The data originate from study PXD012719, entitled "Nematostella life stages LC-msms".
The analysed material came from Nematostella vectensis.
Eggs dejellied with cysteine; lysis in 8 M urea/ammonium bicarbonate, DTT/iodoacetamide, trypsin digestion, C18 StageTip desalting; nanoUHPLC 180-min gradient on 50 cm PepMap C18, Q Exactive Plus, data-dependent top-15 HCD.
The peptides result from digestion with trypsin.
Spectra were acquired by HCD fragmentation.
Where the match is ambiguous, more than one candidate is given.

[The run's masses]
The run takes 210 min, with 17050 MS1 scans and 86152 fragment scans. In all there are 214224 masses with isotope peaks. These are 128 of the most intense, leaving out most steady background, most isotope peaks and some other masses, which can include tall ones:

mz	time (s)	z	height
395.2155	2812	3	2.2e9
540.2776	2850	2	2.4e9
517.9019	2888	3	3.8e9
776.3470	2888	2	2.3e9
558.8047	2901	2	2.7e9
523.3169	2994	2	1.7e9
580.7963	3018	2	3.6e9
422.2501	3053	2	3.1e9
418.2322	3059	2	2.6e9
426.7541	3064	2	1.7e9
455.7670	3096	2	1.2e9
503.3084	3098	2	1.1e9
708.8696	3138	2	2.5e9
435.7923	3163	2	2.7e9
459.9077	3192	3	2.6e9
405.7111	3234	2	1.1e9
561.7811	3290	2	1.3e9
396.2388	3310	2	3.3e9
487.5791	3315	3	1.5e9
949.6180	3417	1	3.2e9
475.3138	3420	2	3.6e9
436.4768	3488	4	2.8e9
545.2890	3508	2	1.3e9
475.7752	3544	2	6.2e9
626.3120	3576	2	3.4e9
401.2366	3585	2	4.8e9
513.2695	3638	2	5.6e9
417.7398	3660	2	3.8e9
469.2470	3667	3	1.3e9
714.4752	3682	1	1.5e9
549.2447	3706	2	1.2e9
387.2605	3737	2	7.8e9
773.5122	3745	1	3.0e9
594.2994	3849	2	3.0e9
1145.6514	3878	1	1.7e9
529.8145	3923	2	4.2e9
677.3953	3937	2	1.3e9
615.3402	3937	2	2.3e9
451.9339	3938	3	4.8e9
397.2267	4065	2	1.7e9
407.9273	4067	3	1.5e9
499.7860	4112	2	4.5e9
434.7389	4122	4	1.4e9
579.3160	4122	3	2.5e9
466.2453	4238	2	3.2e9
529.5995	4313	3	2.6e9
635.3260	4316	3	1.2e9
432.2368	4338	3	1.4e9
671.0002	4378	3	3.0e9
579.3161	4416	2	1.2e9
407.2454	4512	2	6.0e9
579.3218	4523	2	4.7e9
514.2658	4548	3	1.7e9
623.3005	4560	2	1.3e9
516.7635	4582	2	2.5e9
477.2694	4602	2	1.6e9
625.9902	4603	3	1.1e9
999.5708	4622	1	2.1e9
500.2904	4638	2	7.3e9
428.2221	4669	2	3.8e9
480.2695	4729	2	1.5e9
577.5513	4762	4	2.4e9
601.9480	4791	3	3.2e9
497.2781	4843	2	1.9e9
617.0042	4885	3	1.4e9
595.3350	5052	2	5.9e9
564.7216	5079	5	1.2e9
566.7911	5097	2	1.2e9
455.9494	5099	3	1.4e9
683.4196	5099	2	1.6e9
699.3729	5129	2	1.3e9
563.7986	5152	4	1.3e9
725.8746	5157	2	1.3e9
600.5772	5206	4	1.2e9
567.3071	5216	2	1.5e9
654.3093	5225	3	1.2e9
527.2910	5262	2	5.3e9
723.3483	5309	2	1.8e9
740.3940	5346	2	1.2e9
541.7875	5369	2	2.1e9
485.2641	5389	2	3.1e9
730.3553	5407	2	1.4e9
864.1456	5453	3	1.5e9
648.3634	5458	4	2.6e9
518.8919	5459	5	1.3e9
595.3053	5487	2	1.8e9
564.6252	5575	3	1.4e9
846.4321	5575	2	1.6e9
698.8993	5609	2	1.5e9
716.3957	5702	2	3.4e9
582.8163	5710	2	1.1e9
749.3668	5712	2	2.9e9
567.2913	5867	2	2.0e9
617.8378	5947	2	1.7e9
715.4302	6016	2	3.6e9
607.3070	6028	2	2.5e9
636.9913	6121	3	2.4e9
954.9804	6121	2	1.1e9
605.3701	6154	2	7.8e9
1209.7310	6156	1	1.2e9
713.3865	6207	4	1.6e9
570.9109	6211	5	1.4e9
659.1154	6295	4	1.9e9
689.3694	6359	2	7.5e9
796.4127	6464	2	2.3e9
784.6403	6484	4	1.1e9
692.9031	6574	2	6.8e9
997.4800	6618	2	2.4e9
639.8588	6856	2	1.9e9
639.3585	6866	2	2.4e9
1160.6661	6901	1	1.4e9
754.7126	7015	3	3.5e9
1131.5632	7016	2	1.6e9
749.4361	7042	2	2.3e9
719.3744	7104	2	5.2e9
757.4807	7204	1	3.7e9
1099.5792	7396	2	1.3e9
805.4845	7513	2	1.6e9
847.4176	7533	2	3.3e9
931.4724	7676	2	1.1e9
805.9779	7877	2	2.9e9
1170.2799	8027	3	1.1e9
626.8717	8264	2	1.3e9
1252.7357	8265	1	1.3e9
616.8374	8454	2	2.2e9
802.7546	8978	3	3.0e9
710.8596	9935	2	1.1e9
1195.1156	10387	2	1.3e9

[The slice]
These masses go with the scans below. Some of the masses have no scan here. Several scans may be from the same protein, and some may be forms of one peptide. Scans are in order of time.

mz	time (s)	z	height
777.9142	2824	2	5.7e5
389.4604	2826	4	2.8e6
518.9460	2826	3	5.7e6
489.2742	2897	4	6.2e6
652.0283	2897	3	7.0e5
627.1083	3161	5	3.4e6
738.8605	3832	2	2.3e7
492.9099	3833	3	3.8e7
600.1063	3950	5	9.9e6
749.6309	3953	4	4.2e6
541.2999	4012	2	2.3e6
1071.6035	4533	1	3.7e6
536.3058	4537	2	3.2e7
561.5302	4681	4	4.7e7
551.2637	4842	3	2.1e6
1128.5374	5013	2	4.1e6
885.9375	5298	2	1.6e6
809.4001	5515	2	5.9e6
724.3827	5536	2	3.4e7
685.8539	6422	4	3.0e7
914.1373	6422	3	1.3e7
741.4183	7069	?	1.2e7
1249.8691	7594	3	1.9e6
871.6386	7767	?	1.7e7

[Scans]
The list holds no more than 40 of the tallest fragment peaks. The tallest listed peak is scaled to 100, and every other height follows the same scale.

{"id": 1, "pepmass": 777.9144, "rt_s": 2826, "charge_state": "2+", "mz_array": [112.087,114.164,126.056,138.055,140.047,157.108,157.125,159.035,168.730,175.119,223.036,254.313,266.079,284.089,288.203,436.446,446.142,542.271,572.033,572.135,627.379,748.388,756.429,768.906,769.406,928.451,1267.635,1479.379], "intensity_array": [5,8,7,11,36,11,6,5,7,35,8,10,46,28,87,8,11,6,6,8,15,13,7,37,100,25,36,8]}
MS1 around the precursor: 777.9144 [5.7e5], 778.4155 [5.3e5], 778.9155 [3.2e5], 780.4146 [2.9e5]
Proposed sequence: RPSSNKEEPIEIR
Confidence in the match: probable, 90%
Source protein: Calponin-homology (CH) domain-containing protein (NEMVEDRAFT_v1g239614, A7RNL3)
Marked peaks: 112.09 is imm(R-NH3) | 157.11 is y(1)-H2O | 175.12 is y(1) | 288.20 is y(2) | 542.27 is b(5) | 627.38 is y(5) | 756.43 is y(6) | 768.91 is parent-H2O^2 | 769.41 is parent-NH3^2 | 928.45 is b(8) | 1267.64 is b(11)

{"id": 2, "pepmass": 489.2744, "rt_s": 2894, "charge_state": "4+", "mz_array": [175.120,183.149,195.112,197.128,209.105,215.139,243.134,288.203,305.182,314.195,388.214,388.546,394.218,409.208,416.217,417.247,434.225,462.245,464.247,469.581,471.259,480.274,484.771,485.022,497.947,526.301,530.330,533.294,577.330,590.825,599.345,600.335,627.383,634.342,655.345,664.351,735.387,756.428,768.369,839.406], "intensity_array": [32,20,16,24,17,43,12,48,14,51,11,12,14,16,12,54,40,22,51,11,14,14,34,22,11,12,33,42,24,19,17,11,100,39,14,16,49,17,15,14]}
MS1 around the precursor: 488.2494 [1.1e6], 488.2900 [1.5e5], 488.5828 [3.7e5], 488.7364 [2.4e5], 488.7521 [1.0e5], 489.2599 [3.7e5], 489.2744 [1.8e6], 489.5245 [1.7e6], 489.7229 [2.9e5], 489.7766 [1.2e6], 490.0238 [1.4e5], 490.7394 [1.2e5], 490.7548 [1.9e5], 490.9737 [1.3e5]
Against scan 1, the neutral mass is about 399.25 Da heavier. The peaks in common include scan 1's y(1), y(2), y(5) and y(6).
Proposed sequence: GTLKRPSSNKEEPIEIR
Confidence in the match: secure, 99%
Source protein: Calponin-homology (CH) domain-containing protein (NEMVEDRAFT_v1g239614, A7RNL3)
Marked peaks: 175.12 is y(1) | 197.13 is int TL-H2O | 215.14 is int TL | 243.13 is int IE | 288.20 is y(2) | 314.20 is y(5)^2 | 417.25 is y(3) | 434.23 is y(7)-H2O^2 | 471.26 is b(9)^2 | 484.77 is parent-H2O^4 | 485.02 is parent-NH3^4 | 526.30 is b(10)-H2O^2 | 530.33 is y(4) | 590.83 is b(11)-H2O^2 | 599.35 is y(15)^3 | 627.38 is y(5) | 655.35 is b(12)-H2O^2 | 664.35 is b(12)^2 | 756.43 is y(6)

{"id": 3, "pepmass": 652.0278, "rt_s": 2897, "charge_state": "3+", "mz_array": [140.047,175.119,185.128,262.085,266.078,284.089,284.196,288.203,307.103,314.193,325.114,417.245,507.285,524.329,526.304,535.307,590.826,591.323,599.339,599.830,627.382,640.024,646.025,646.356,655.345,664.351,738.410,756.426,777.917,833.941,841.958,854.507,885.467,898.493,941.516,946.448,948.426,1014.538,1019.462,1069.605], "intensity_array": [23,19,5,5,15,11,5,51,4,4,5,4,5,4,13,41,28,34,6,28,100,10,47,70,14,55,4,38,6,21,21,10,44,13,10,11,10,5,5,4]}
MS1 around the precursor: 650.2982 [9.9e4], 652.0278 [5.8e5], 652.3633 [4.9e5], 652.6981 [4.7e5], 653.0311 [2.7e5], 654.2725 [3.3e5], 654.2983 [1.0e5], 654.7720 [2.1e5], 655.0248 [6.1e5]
The same neutral mass as scan 2, at another charge and at about the same time. Recurring here: scan 2's b(12)^2, y(1), y(2), y(3), y(5), y(5)^2, y(6) and y(15)^3.
Proposed sequence: GTLKRPSSNKEEPIEIR
Confidence in the match: secure, 99%
Source protein: Calponin-homology (CH) domain-containing protein (NEMVEDRAFT_v1g239614, A7RNL3)
Marked peaks: 175.12 is y(1) | 288.20 is y(2) | 314.19 is y(5)^2 | 417.25 is y(3) | 507.29 is y(8)^2 | 526.30 is b(10)-H2O^2 | 535.31 is b(10)^2 | 590.83 is b(11)-H2O^2 | 591.32 is b(11)-H2O^2 isotope | 599.34 is y(15)^3 | 599.83 is b(11)^2 | 627.38 is y(5) | 646.03 is parent-H2O^3 | 646.36 is parent-NH3^3 | 655.35 is b(12)-H2O^2 | 664.35 is b(12)^2 | 738.41 is y(6)-H2O | 756.43 is y(6) | 777.92 is y(13)^2 | 833.94 is b(15)^2 | 841.96 is y(14)^2 | 885.47 is y(7) | 941.52 is b(9) | 1069.61 is b(10)

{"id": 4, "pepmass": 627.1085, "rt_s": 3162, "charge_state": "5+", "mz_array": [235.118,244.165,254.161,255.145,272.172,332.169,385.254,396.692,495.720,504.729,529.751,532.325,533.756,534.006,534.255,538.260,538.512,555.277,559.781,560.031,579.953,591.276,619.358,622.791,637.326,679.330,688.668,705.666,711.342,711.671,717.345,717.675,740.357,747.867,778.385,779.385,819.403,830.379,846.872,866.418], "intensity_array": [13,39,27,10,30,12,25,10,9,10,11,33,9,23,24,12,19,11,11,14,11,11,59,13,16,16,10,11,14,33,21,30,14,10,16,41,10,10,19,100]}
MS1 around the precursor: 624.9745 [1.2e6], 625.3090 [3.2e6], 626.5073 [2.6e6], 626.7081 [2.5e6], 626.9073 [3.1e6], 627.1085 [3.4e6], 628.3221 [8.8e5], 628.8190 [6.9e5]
Proposed sequence: RPHSNAEESVHLHKNPDNSISC(cam)SFLPR via the M+3 peak
Confidence in the match: probable, 90%
Source protein: Calponin-homology (CH) domain-containing protein (NEMVEDRAFT_v1g239614, A7RNL3)
Marked peaks: 235.12 is int PH | 254.16 is b(2) | 255.15 is y(2)-NH3 | 272.17 is y(2) | 332.17 is b(6)^2 | 385.25 is y(3) | 396.69 is b(7)^2 | 495.72 is b(9)-H2O^2 | 504.73 is b(9)^2 | 532.33 is y(4) | 619.36 is y(5) | 622.79 is b(11)^2 | 679.33 is b(12)^2 | 717.35 is b(19)^3 | 717.68 is b(19)^3 isotope | 747.87 is b(13)^2 | 779.39 is y(6) | 866.42 is y(7)

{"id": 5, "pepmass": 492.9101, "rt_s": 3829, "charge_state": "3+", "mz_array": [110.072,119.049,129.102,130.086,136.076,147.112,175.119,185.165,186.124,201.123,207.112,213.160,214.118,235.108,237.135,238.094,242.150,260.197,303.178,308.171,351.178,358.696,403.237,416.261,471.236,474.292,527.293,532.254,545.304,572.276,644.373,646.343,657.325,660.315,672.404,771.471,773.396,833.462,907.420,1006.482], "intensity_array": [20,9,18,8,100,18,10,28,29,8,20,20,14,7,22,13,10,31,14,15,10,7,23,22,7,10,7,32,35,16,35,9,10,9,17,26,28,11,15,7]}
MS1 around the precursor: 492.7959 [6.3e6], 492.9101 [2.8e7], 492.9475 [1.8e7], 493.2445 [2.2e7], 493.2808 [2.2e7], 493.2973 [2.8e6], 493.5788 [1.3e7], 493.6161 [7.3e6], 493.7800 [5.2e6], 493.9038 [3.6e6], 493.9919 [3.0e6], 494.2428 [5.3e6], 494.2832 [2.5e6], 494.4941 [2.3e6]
Proposed sequence: YAVHVTC(cam)GDVDIK
Confidence in the match: secure, 99%
Source protein: Calponin-homology (CH) domain-containing protein (NEMVEDRAFT_v1g239614, A7RNL3)
Marked peaks: 110.07 is imm(H) | 129.10 is y(1)-H2O | 130.09 is y(1)-NH3 | 136.08 is imm(Y) | 147.11 is y(1) | 207.11 is a(2) | 235.11 is b(2) | 260.20 is y(2) | 308.17 is int AVH | 471.24 is b(4) | 474.29 is y(4) | 572.28 is y(10)^2 | 646.34 is y(6) | 657.33 is y(12)^2 | 907.42 is y(8) | 1006.48 is y(9)

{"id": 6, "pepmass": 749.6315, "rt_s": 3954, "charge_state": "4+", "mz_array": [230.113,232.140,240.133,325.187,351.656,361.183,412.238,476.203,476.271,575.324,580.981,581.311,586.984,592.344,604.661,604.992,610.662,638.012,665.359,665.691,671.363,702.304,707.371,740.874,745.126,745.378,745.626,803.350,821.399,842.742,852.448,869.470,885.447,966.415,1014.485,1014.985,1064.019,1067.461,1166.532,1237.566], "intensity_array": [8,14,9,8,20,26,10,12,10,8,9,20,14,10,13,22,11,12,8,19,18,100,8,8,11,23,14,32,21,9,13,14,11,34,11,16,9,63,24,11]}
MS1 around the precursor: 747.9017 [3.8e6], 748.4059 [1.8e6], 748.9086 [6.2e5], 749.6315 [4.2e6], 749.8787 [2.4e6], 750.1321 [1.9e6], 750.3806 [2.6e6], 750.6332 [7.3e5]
Proposed sequence: QTIKPDSVVEEKPGIHAVTYTPEDEGR
Confidence in the match: secure, 99%
Source protein: Calponin-homology (CH) domain-containing protein (NEMVEDRAFT_v1g239614, A7RNL3)
Marked peaks: 230.11 is b(2) | 232.14 is y(2) | 325.19 is b(3)-H2O | 351.66 is y(6)^2 | 361.18 is y(3) | 586.98 is b(16)^3 | 610.66 is b(17)^3 | 665.36 is b(6)-H2O | 702.30 is y(6) | 745.13 is parent-H2O^4 | 745.38 is parent-NH3^4 | 745.63 is parent-NH3^4 isotope | 803.35 is y(7) | 821.40 is y(15)^2 | 852.45 is b(8)-NH3 | 869.47 is b(8) | 885.45 is y(16)^2 | 966.42 is y(8) | 1014.49 is y(18)^2 | 1014.99 is y(18)^2 isotope | 1064.02 is y(19)^2 | 1067.46 is y(9) | 1166.53 is y(10) | 1237.57 is y(11)

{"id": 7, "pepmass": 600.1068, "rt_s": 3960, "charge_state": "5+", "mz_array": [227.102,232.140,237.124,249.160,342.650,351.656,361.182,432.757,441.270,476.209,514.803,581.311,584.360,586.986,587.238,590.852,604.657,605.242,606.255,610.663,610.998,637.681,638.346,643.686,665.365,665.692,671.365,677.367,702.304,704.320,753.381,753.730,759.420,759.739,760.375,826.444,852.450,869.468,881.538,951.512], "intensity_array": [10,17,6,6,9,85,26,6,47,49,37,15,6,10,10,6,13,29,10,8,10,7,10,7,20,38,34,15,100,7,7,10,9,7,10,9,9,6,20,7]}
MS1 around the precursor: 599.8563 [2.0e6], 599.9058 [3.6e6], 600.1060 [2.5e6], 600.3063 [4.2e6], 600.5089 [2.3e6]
Proposed sequence: QTIKPDSVVEEKPGIHAVTYTPEDEGR via the M+1 peak
Confidence in the match: probable, 90%
Source protein: Calponin-homology (CH) domain-containing protein (NEMVEDRAFT_v1g239614, A7RNL3)
Marked peaks: 227.10 is int PE | 232.14 is y(2) | 342.65 is y(6)-H2O^2 | 351.66 is y(6)^2 | 361.18 is y(3) | 476.21 is y(4) | 586.99 is b(16)^3 | 587.24 is y(5)-H2O | 610.66 is b(17)^3 | 611.00 is b(17)^3 isotope | 643.69 is b(18)^3 | 665.37 is b(6)-H2O | 677.37 is b(19)^3 | 702.30 is y(6) | 753.38 is b(7)-NH3 | 852.45 is b(8)-NH3 | 869.47 is b(8) | 951.51 is b(9)-NH3

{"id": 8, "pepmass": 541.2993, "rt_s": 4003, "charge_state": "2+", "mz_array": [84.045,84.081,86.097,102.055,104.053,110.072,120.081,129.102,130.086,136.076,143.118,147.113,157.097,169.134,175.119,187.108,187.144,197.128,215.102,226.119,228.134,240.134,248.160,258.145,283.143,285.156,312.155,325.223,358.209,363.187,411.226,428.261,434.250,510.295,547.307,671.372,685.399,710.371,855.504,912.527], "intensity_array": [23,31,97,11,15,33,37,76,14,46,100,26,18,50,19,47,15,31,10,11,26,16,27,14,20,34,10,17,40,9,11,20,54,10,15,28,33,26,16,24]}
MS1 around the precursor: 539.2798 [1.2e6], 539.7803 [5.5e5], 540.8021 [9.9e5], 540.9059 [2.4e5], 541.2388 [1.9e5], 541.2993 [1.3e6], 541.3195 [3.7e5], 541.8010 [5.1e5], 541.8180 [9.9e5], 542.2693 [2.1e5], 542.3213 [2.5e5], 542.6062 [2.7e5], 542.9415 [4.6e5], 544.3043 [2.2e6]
Proposed sequence: DVPVDVVPNK
Confidence in the match: secure, 99%
Source protein: Calponin-homology (CH) domain-containing protein (NEMVEDRAFT_v1g239614, A7RNL3)
Marked peaks: 84.08 is imm(K-NH3) | 129.10 is y(1)-H2O | 130.09 is y(1)-NH3 | 147.11 is y(1) | 187.11 is a(2) | 215.10 is b(2) | 312.16 is b(3) | 358.21 is y(3) | 411.23 is b(4) | 434.25 is y(8)^2 | 510.30 is int PVDVV | 671.37 is y(6)

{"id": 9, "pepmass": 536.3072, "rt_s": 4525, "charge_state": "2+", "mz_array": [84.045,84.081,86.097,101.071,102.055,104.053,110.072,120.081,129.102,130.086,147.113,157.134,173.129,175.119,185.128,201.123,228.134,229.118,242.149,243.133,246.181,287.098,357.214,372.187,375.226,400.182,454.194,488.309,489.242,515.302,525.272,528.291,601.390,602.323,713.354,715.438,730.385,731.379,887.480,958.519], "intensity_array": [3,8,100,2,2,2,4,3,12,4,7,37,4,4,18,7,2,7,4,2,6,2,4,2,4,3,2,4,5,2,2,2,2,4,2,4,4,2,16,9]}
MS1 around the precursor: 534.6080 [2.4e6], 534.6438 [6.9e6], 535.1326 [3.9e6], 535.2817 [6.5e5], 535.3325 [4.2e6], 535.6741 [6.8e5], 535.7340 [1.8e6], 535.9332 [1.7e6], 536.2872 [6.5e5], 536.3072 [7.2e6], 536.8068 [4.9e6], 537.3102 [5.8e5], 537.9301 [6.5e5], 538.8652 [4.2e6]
Proposed sequence: LAGDNLLEVK
Confidence in the match: secure, 99%
Source protein: Calponin-homology (CH) domain-containing protein (NEMVEDRAFT_v1g239614, A7RNL3)
Marked peaks: 84.05 is imm(E-H2O) | 84.08 is imm(K-NH3) | 86.10 is imm(L/I) | 102.06 is imm(E) | 129.10 is y(1)-H2O | 130.09 is y(1)-NH3 | 147.11 is y(1) | 157.13 is a(2) | 185.13 is b(2) | 201.12 is int EV-CO | 228.13 is int NL | 229.12 is int EV | 242.15 is b(3) | 243.13 is int LE | 246.18 is y(2) | 287.10 is int GDN | 357.21 is y(3)-H2O | 375.23 is y(3) | 400.18 is int GDNL | 454.19 is b(5)-NH3 | 488.31 is y(4) | 601.39 is y(5) | 715.44 is y(6) | 887.48 is y(8) | 958.52 is y(9)

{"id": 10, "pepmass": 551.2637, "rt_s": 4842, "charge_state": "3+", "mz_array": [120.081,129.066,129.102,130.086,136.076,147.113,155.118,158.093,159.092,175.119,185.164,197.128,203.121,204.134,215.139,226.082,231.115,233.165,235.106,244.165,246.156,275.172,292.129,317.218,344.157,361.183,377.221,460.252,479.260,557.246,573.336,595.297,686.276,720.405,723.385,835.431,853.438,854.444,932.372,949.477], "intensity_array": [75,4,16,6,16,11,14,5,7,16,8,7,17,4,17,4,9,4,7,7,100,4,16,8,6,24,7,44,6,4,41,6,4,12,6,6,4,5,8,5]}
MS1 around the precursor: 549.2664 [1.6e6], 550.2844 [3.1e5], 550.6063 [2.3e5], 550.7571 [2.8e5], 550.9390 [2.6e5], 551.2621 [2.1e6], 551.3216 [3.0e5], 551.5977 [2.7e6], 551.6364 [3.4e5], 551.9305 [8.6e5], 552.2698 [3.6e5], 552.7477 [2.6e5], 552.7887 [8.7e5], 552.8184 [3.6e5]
Proposed sequence: VMTNQENDFLVDAR
Confidence in the match: secure, 99%
Source protein: Calponin-homology (CH) domain-containing protein (NEMVEDRAFT_v1g239614, A7RNL3)
Marked peaks: 120.08 is imm(F) | 158.09 is y(1)-NH3 | 175.12 is y(1) | 203.12 is a(2) | 231.12 is b(2) | 246.16 is y(2) | 344.16 is y(3)-NH3 | 361.18 is y(3) | 460.25 is y(4) | 573.34 is y(5) | 686.28 is b(6)-NH3 | 720.41 is y(6) | 835.43 is y(7) | 932.37 is b(8) | 949.48 is y(8)

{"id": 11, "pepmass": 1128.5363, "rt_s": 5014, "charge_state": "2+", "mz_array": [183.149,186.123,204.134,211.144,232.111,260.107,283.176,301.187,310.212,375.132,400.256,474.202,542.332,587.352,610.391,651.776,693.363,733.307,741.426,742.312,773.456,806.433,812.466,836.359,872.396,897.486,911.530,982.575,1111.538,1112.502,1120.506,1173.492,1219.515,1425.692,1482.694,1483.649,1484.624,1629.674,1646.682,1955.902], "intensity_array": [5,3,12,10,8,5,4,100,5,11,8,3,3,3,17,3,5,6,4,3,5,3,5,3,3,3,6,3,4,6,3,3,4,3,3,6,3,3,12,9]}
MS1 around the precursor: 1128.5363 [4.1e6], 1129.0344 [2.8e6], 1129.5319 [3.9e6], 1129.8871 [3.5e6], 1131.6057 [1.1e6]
Proposed sequence: C(cam)VDVGDGKC(cam)EVTYYPLVPGK
Confidence in the match: secure, 99%
Source protein: Calponin-homology (CH) domain-containing protein (NEMVEDRAFT_v1g239614, A7RNL3)
Marked peaks: 183.15 is int PL-CO | 186.12 is y(2)-H2O | 204.13 is y(2) | 211.14 is int PL | 232.11 is a(2) | 260.11 is b(2) | 283.18 is y(3)-H2O | 301.19 is y(3) | 310.21 is int PLV | 375.13 is b(3) | 400.26 is y(4) | 474.20 is b(4) | 610.39 is y(6) | 651.78 is b(12)-H2O^2 | 733.31 is b(13)-H2O^2 | 742.31 is b(13)^2 | 773.46 is y(7) | 1219.52 is b(11) | 1646.68 is b(14) | 1955.90 is b(17)

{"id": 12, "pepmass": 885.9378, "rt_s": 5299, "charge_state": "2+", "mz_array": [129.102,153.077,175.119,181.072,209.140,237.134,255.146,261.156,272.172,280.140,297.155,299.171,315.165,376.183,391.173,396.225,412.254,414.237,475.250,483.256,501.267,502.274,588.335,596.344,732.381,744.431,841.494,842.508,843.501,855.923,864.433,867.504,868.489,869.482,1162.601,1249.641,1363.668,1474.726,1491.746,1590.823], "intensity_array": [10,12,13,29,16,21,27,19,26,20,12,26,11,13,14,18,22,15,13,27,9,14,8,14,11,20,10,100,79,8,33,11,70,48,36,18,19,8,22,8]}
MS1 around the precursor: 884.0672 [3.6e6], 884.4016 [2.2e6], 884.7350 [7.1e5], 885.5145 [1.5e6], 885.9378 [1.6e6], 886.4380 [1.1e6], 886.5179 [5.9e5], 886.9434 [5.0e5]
Proposed sequence: (carb)-HVQNSPFSVMVQAQR
Confidence in the match: probable, 85%
Source protein: Calponin-homology (CH) domain-containing protein (NEMVEDRAFT_v1g239614, A7RNL3)
Marked peaks: 153.08 is a(1) | 175.12 is y(1) | 181.07 is b(1) | 280.14 is b(2) | 299.17 is int VQA | 391.17 is b(3)-NH3 | 502.27 is y(4) | 732.38 is y(6) | 1162.60 is y(10) | 1249.64 is y(11) | 1363.67 is y(12) | 1474.73 is y(13)-NH3 | 1491.75 is y(13) | 1590.82 is y(14)

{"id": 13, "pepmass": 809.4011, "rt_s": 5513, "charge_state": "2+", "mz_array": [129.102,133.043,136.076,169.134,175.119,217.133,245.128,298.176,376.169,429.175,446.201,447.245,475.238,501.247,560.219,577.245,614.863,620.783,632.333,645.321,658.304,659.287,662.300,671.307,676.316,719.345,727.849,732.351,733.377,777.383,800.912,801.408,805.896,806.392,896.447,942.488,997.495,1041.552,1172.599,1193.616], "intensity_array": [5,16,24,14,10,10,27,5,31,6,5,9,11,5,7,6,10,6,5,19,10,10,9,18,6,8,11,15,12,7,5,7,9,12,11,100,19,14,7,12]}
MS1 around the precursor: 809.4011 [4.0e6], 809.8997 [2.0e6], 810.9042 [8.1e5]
Proposed sequence: NSPFMVPISPAGDASK
Confidence in the match: probable, 90%
Source protein: Calponin-homology (CH) domain-containing protein (NEMVEDRAFT_v1g239614, A7RNL3)
Marked peaks: 129.10 is y(1)-H2O | 298.18 is int PIS | 376.17 is int PFM | 429.18 is b(4)-NH3 | 446.20 is b(4) | 475.24 is int PFMV | 560.22 is b(5)-NH3 | 577.25 is b(5) | 645.32 is y(7) | 658.30 is b(6)-H2O | 659.29 is b(6)-NH3 | 676.32 is b(6) | 732.35 is y(8) | 942.49 is y(10) | 1041.55 is y(11) | 1172.60 is y(12)

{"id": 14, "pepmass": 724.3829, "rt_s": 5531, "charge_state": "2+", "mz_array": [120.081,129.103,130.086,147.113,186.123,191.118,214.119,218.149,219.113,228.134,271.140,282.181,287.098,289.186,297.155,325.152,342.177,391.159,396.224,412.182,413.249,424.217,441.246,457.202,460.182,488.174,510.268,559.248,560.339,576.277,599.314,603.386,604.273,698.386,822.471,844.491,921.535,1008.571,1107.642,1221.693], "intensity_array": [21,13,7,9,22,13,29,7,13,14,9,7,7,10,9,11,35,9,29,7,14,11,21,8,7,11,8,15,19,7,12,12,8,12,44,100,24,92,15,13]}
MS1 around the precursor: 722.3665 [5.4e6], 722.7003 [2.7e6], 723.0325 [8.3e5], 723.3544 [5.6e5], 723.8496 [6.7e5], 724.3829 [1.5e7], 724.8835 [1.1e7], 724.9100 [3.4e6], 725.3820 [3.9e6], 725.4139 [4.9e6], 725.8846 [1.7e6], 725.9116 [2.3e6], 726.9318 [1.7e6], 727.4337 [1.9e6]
Proposed sequence: FAGDNVPGSPFLVK
Confidence in the match: probable, 90%
Source protein: Calponin-homology (CH) domain-containing protein (NEMVEDRAFT_v1g239614, A7RNL3)
Marked peaks: 120.08 is imm(F) | 129.10 is y(1)-H2O | 130.09 is y(1)-NH3 | 147.11 is y(1) | 191.12 is a(2) | 219.11 is b(2) | 287.10 is int GDN | 391.16 is b(4) | 488.17 is b(5)-NH3 | 576.28 is a(6) | 599.31 is int PGSPFL | 603.39 is y(5) | 604.27 is b(6) | 844.49 is y(8)

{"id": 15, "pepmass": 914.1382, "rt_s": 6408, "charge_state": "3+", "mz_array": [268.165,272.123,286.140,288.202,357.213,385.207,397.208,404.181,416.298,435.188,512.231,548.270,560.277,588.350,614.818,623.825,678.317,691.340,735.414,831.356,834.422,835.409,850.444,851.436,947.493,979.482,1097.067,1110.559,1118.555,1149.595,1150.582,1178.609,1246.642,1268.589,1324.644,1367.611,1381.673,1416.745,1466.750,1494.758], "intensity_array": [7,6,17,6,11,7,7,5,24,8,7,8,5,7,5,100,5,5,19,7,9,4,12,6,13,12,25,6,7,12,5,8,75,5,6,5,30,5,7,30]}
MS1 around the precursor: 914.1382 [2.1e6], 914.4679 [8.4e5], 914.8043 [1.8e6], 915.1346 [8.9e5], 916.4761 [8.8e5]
Proposed sequence: IGDVYPVGHTADVGIPGLEDFGDLRK
Confidence in the match: secure, 99%
Source protein: Calponin-homology (CH) domain-containing protein (NEMVEDRAFT_v1g239614, A7RNL3)
Marked peaks: 268.17 is int GIP | 272.12 is int GDV | 286.14 is b(3) | 357.21 is a(4) | 385.21 is b(4) | 397.21 is int PGLE | 416.30 is y(3) | 435.19 is int GDVY | 512.23 is int PGLED | 548.27 is b(5) | 588.35 is y(5) | 614.82 is y(11)-H2O^2 | 623.83 is y(11)^2 | 691.34 is b(14)^2 | 735.41 is y(6) | 850.44 is y(7) | 851.44 is y(16)^2 | 979.48 is y(8) | 1097.07 is y(21)^2 | 1110.56 is b(11) | 1149.60 is y(10) | 1178.61 is y(22)^2 | 1246.64 is y(11) | 1324.64 is b(13) | 1381.67 is b(14) | 1416.75 is y(13) | 1494.76 is b(15)

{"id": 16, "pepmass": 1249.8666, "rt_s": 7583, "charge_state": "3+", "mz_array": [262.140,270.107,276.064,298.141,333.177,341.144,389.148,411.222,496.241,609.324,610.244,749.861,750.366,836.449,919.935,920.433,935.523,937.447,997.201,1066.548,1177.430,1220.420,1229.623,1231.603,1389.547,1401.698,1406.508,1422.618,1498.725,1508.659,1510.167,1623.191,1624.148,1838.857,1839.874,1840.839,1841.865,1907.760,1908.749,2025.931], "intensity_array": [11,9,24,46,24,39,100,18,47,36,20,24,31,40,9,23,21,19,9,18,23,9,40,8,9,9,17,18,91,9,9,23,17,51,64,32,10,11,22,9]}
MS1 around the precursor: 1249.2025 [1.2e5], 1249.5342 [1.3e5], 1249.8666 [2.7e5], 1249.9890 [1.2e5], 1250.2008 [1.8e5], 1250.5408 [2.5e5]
Proposed sequence: IDC(cam)IDNGDGSC(cam)DVHYWPN(deam)EPGDYMVNILYADK via the M+1 peak
Confidence in the match: favoured, 80%
Competing matches: IDC(cam)IDN(deam)GDGSC(cam)DVHYWPNEPGDYMVNILYADK via the M+1 peak, outside chance, 5%
Source protein: Calponin-homology (CH) domain-containing protein (NEMVEDRAFT_v1g239614, A7RNL3)
Marked peaks (first sequence): 262.14 is y(2) | 270.11 is int PGD | 276.06 is int DC(cam) | 333.18 is y(3) | 389.15 is b(3) | 496.24 is y(4) | 609.32 is y(5) | 749.86 is y(13)^2 | 750.37 is y(13)^2 isotope | 836.45 is y(7) | 920.43 is y(16)^2 | 935.52 is y(8) | 1066.55 is y(9) | 1229.62 is y(10) | 1401.70 is y(12) | 1422.62 is y(24)^2 | 1498.73 is y(13) | 1508.66 is y(26)^2 | 1623.19 is y(28)^2 | 1839.87 is y(16) | 1907.76 is b(16) | 1908.75 is b(16) isotope | 2025.93 is y(17)

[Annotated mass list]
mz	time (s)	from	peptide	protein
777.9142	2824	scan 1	RPSSNKEEPIEIR	Calponin-homology (CH) domain-containing protein (A7RNL3)
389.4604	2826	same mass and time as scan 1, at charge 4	RPSSNKEEPIEIR	Calponin-homology (CH) domain-containing protein (A7RNL3)
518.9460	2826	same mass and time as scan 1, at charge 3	RPSSNKEEPIEIR	Calponin-homology (CH) domain-containing protein (A7RNL3)
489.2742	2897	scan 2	GTLKRPSSNKEEPIEIR	Calponin-homology (CH) domain-containing protein (A7RNL3)
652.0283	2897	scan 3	GTLKRPSSNKEEPIEIR	Calponin-homology (CH) domain-containing protein (A7RNL3)
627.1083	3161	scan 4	RPHSNAEESVHLHKNPDNSISC(cam)SFLPR via the M+3 peak	Calponin-homology (CH) domain-containing protein (A7RNL3)
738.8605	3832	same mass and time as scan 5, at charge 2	YAVHVTC(cam)GDVDIK	Calponin-homology (CH) domain-containing protein (A7RNL3)
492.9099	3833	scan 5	YAVHVTC(cam)GDVDIK	Calponin-homology (CH) domain-containing protein (A7RNL3)
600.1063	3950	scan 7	QTIKPDSVVEEKPGIHAVTYTPEDEGR via the M+1 peak	Calponin-homology (CH) domain-containing protein (A7RNL3)
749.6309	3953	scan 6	QTIKPDSVVEEKPGIHAVTYTPEDEGR	Calponin-homology (CH) domain-containing protein (A7RNL3)
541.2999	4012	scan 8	DVPVDVVPNK	Calponin-homology (CH) domain-containing protein (A7RNL3)
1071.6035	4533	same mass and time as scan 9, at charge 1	LAGDNLLEVK	Calponin-homology (CH) domain-containing protein (A7RNL3)
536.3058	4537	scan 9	LAGDNLLEVK	Calponin-homology (CH) domain-containing protein (A7RNL3)
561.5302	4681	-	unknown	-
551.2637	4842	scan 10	VMTNQENDFLVDAR	Calponin-homology (CH) domain-containing protein (A7RNL3)
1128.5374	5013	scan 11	C(cam)VDVGDGKC(cam)EVTYYPLVPGK	Calponin-homology (CH) domain-containing protein (A7RNL3)
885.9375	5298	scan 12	(carb)-HVQNSPFSVMVQAQR	Calponin-homology (CH) domain-containing protein (A7RNL3)
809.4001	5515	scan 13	NSPFMVPISPAGDASK	Calponin-homology (CH) domain-containing protein (A7RNL3)
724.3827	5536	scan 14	FAGDNVPGSPFLVK	Calponin-homology (CH) domain-containing protein (A7RNL3)
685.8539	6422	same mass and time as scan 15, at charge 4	IGDVYPVGHTADVGIPGLEDFGDLRK	Calponin-homology (CH) domain-containing protein (A7RNL3)
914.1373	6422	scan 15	IGDVYPVGHTADVGIPGLEDFGDLRK	Calponin-homology (CH) domain-containing protein (A7RNL3)
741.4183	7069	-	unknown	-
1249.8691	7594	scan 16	IDC(cam)IDNGDGSC(cam)DVHYWPN(deam)EPGDYMVNILYADK via the M+1 peak (uncertain)	Calponin-homology (CH) domain-containing protein (A7RNL3)
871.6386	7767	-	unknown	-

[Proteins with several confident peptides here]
- Scans 1, 2, 3, 4, 5, 6, 7, 8, 9, 10, 11, 12, 13, 14, 15 and 16: 14 peptides of Calponin-homology (CH) domain-containing protein (NEMVEDRAFT_v1g239614, A7RNL3). These scans cover residues 1052-1100, 1239-1270, 1315-1324, 1717-1743, 1880-1893, 1911-1920, 1942-1955, 2186-2202, 2231-2271 and 2278-2304 of its 3367 residues.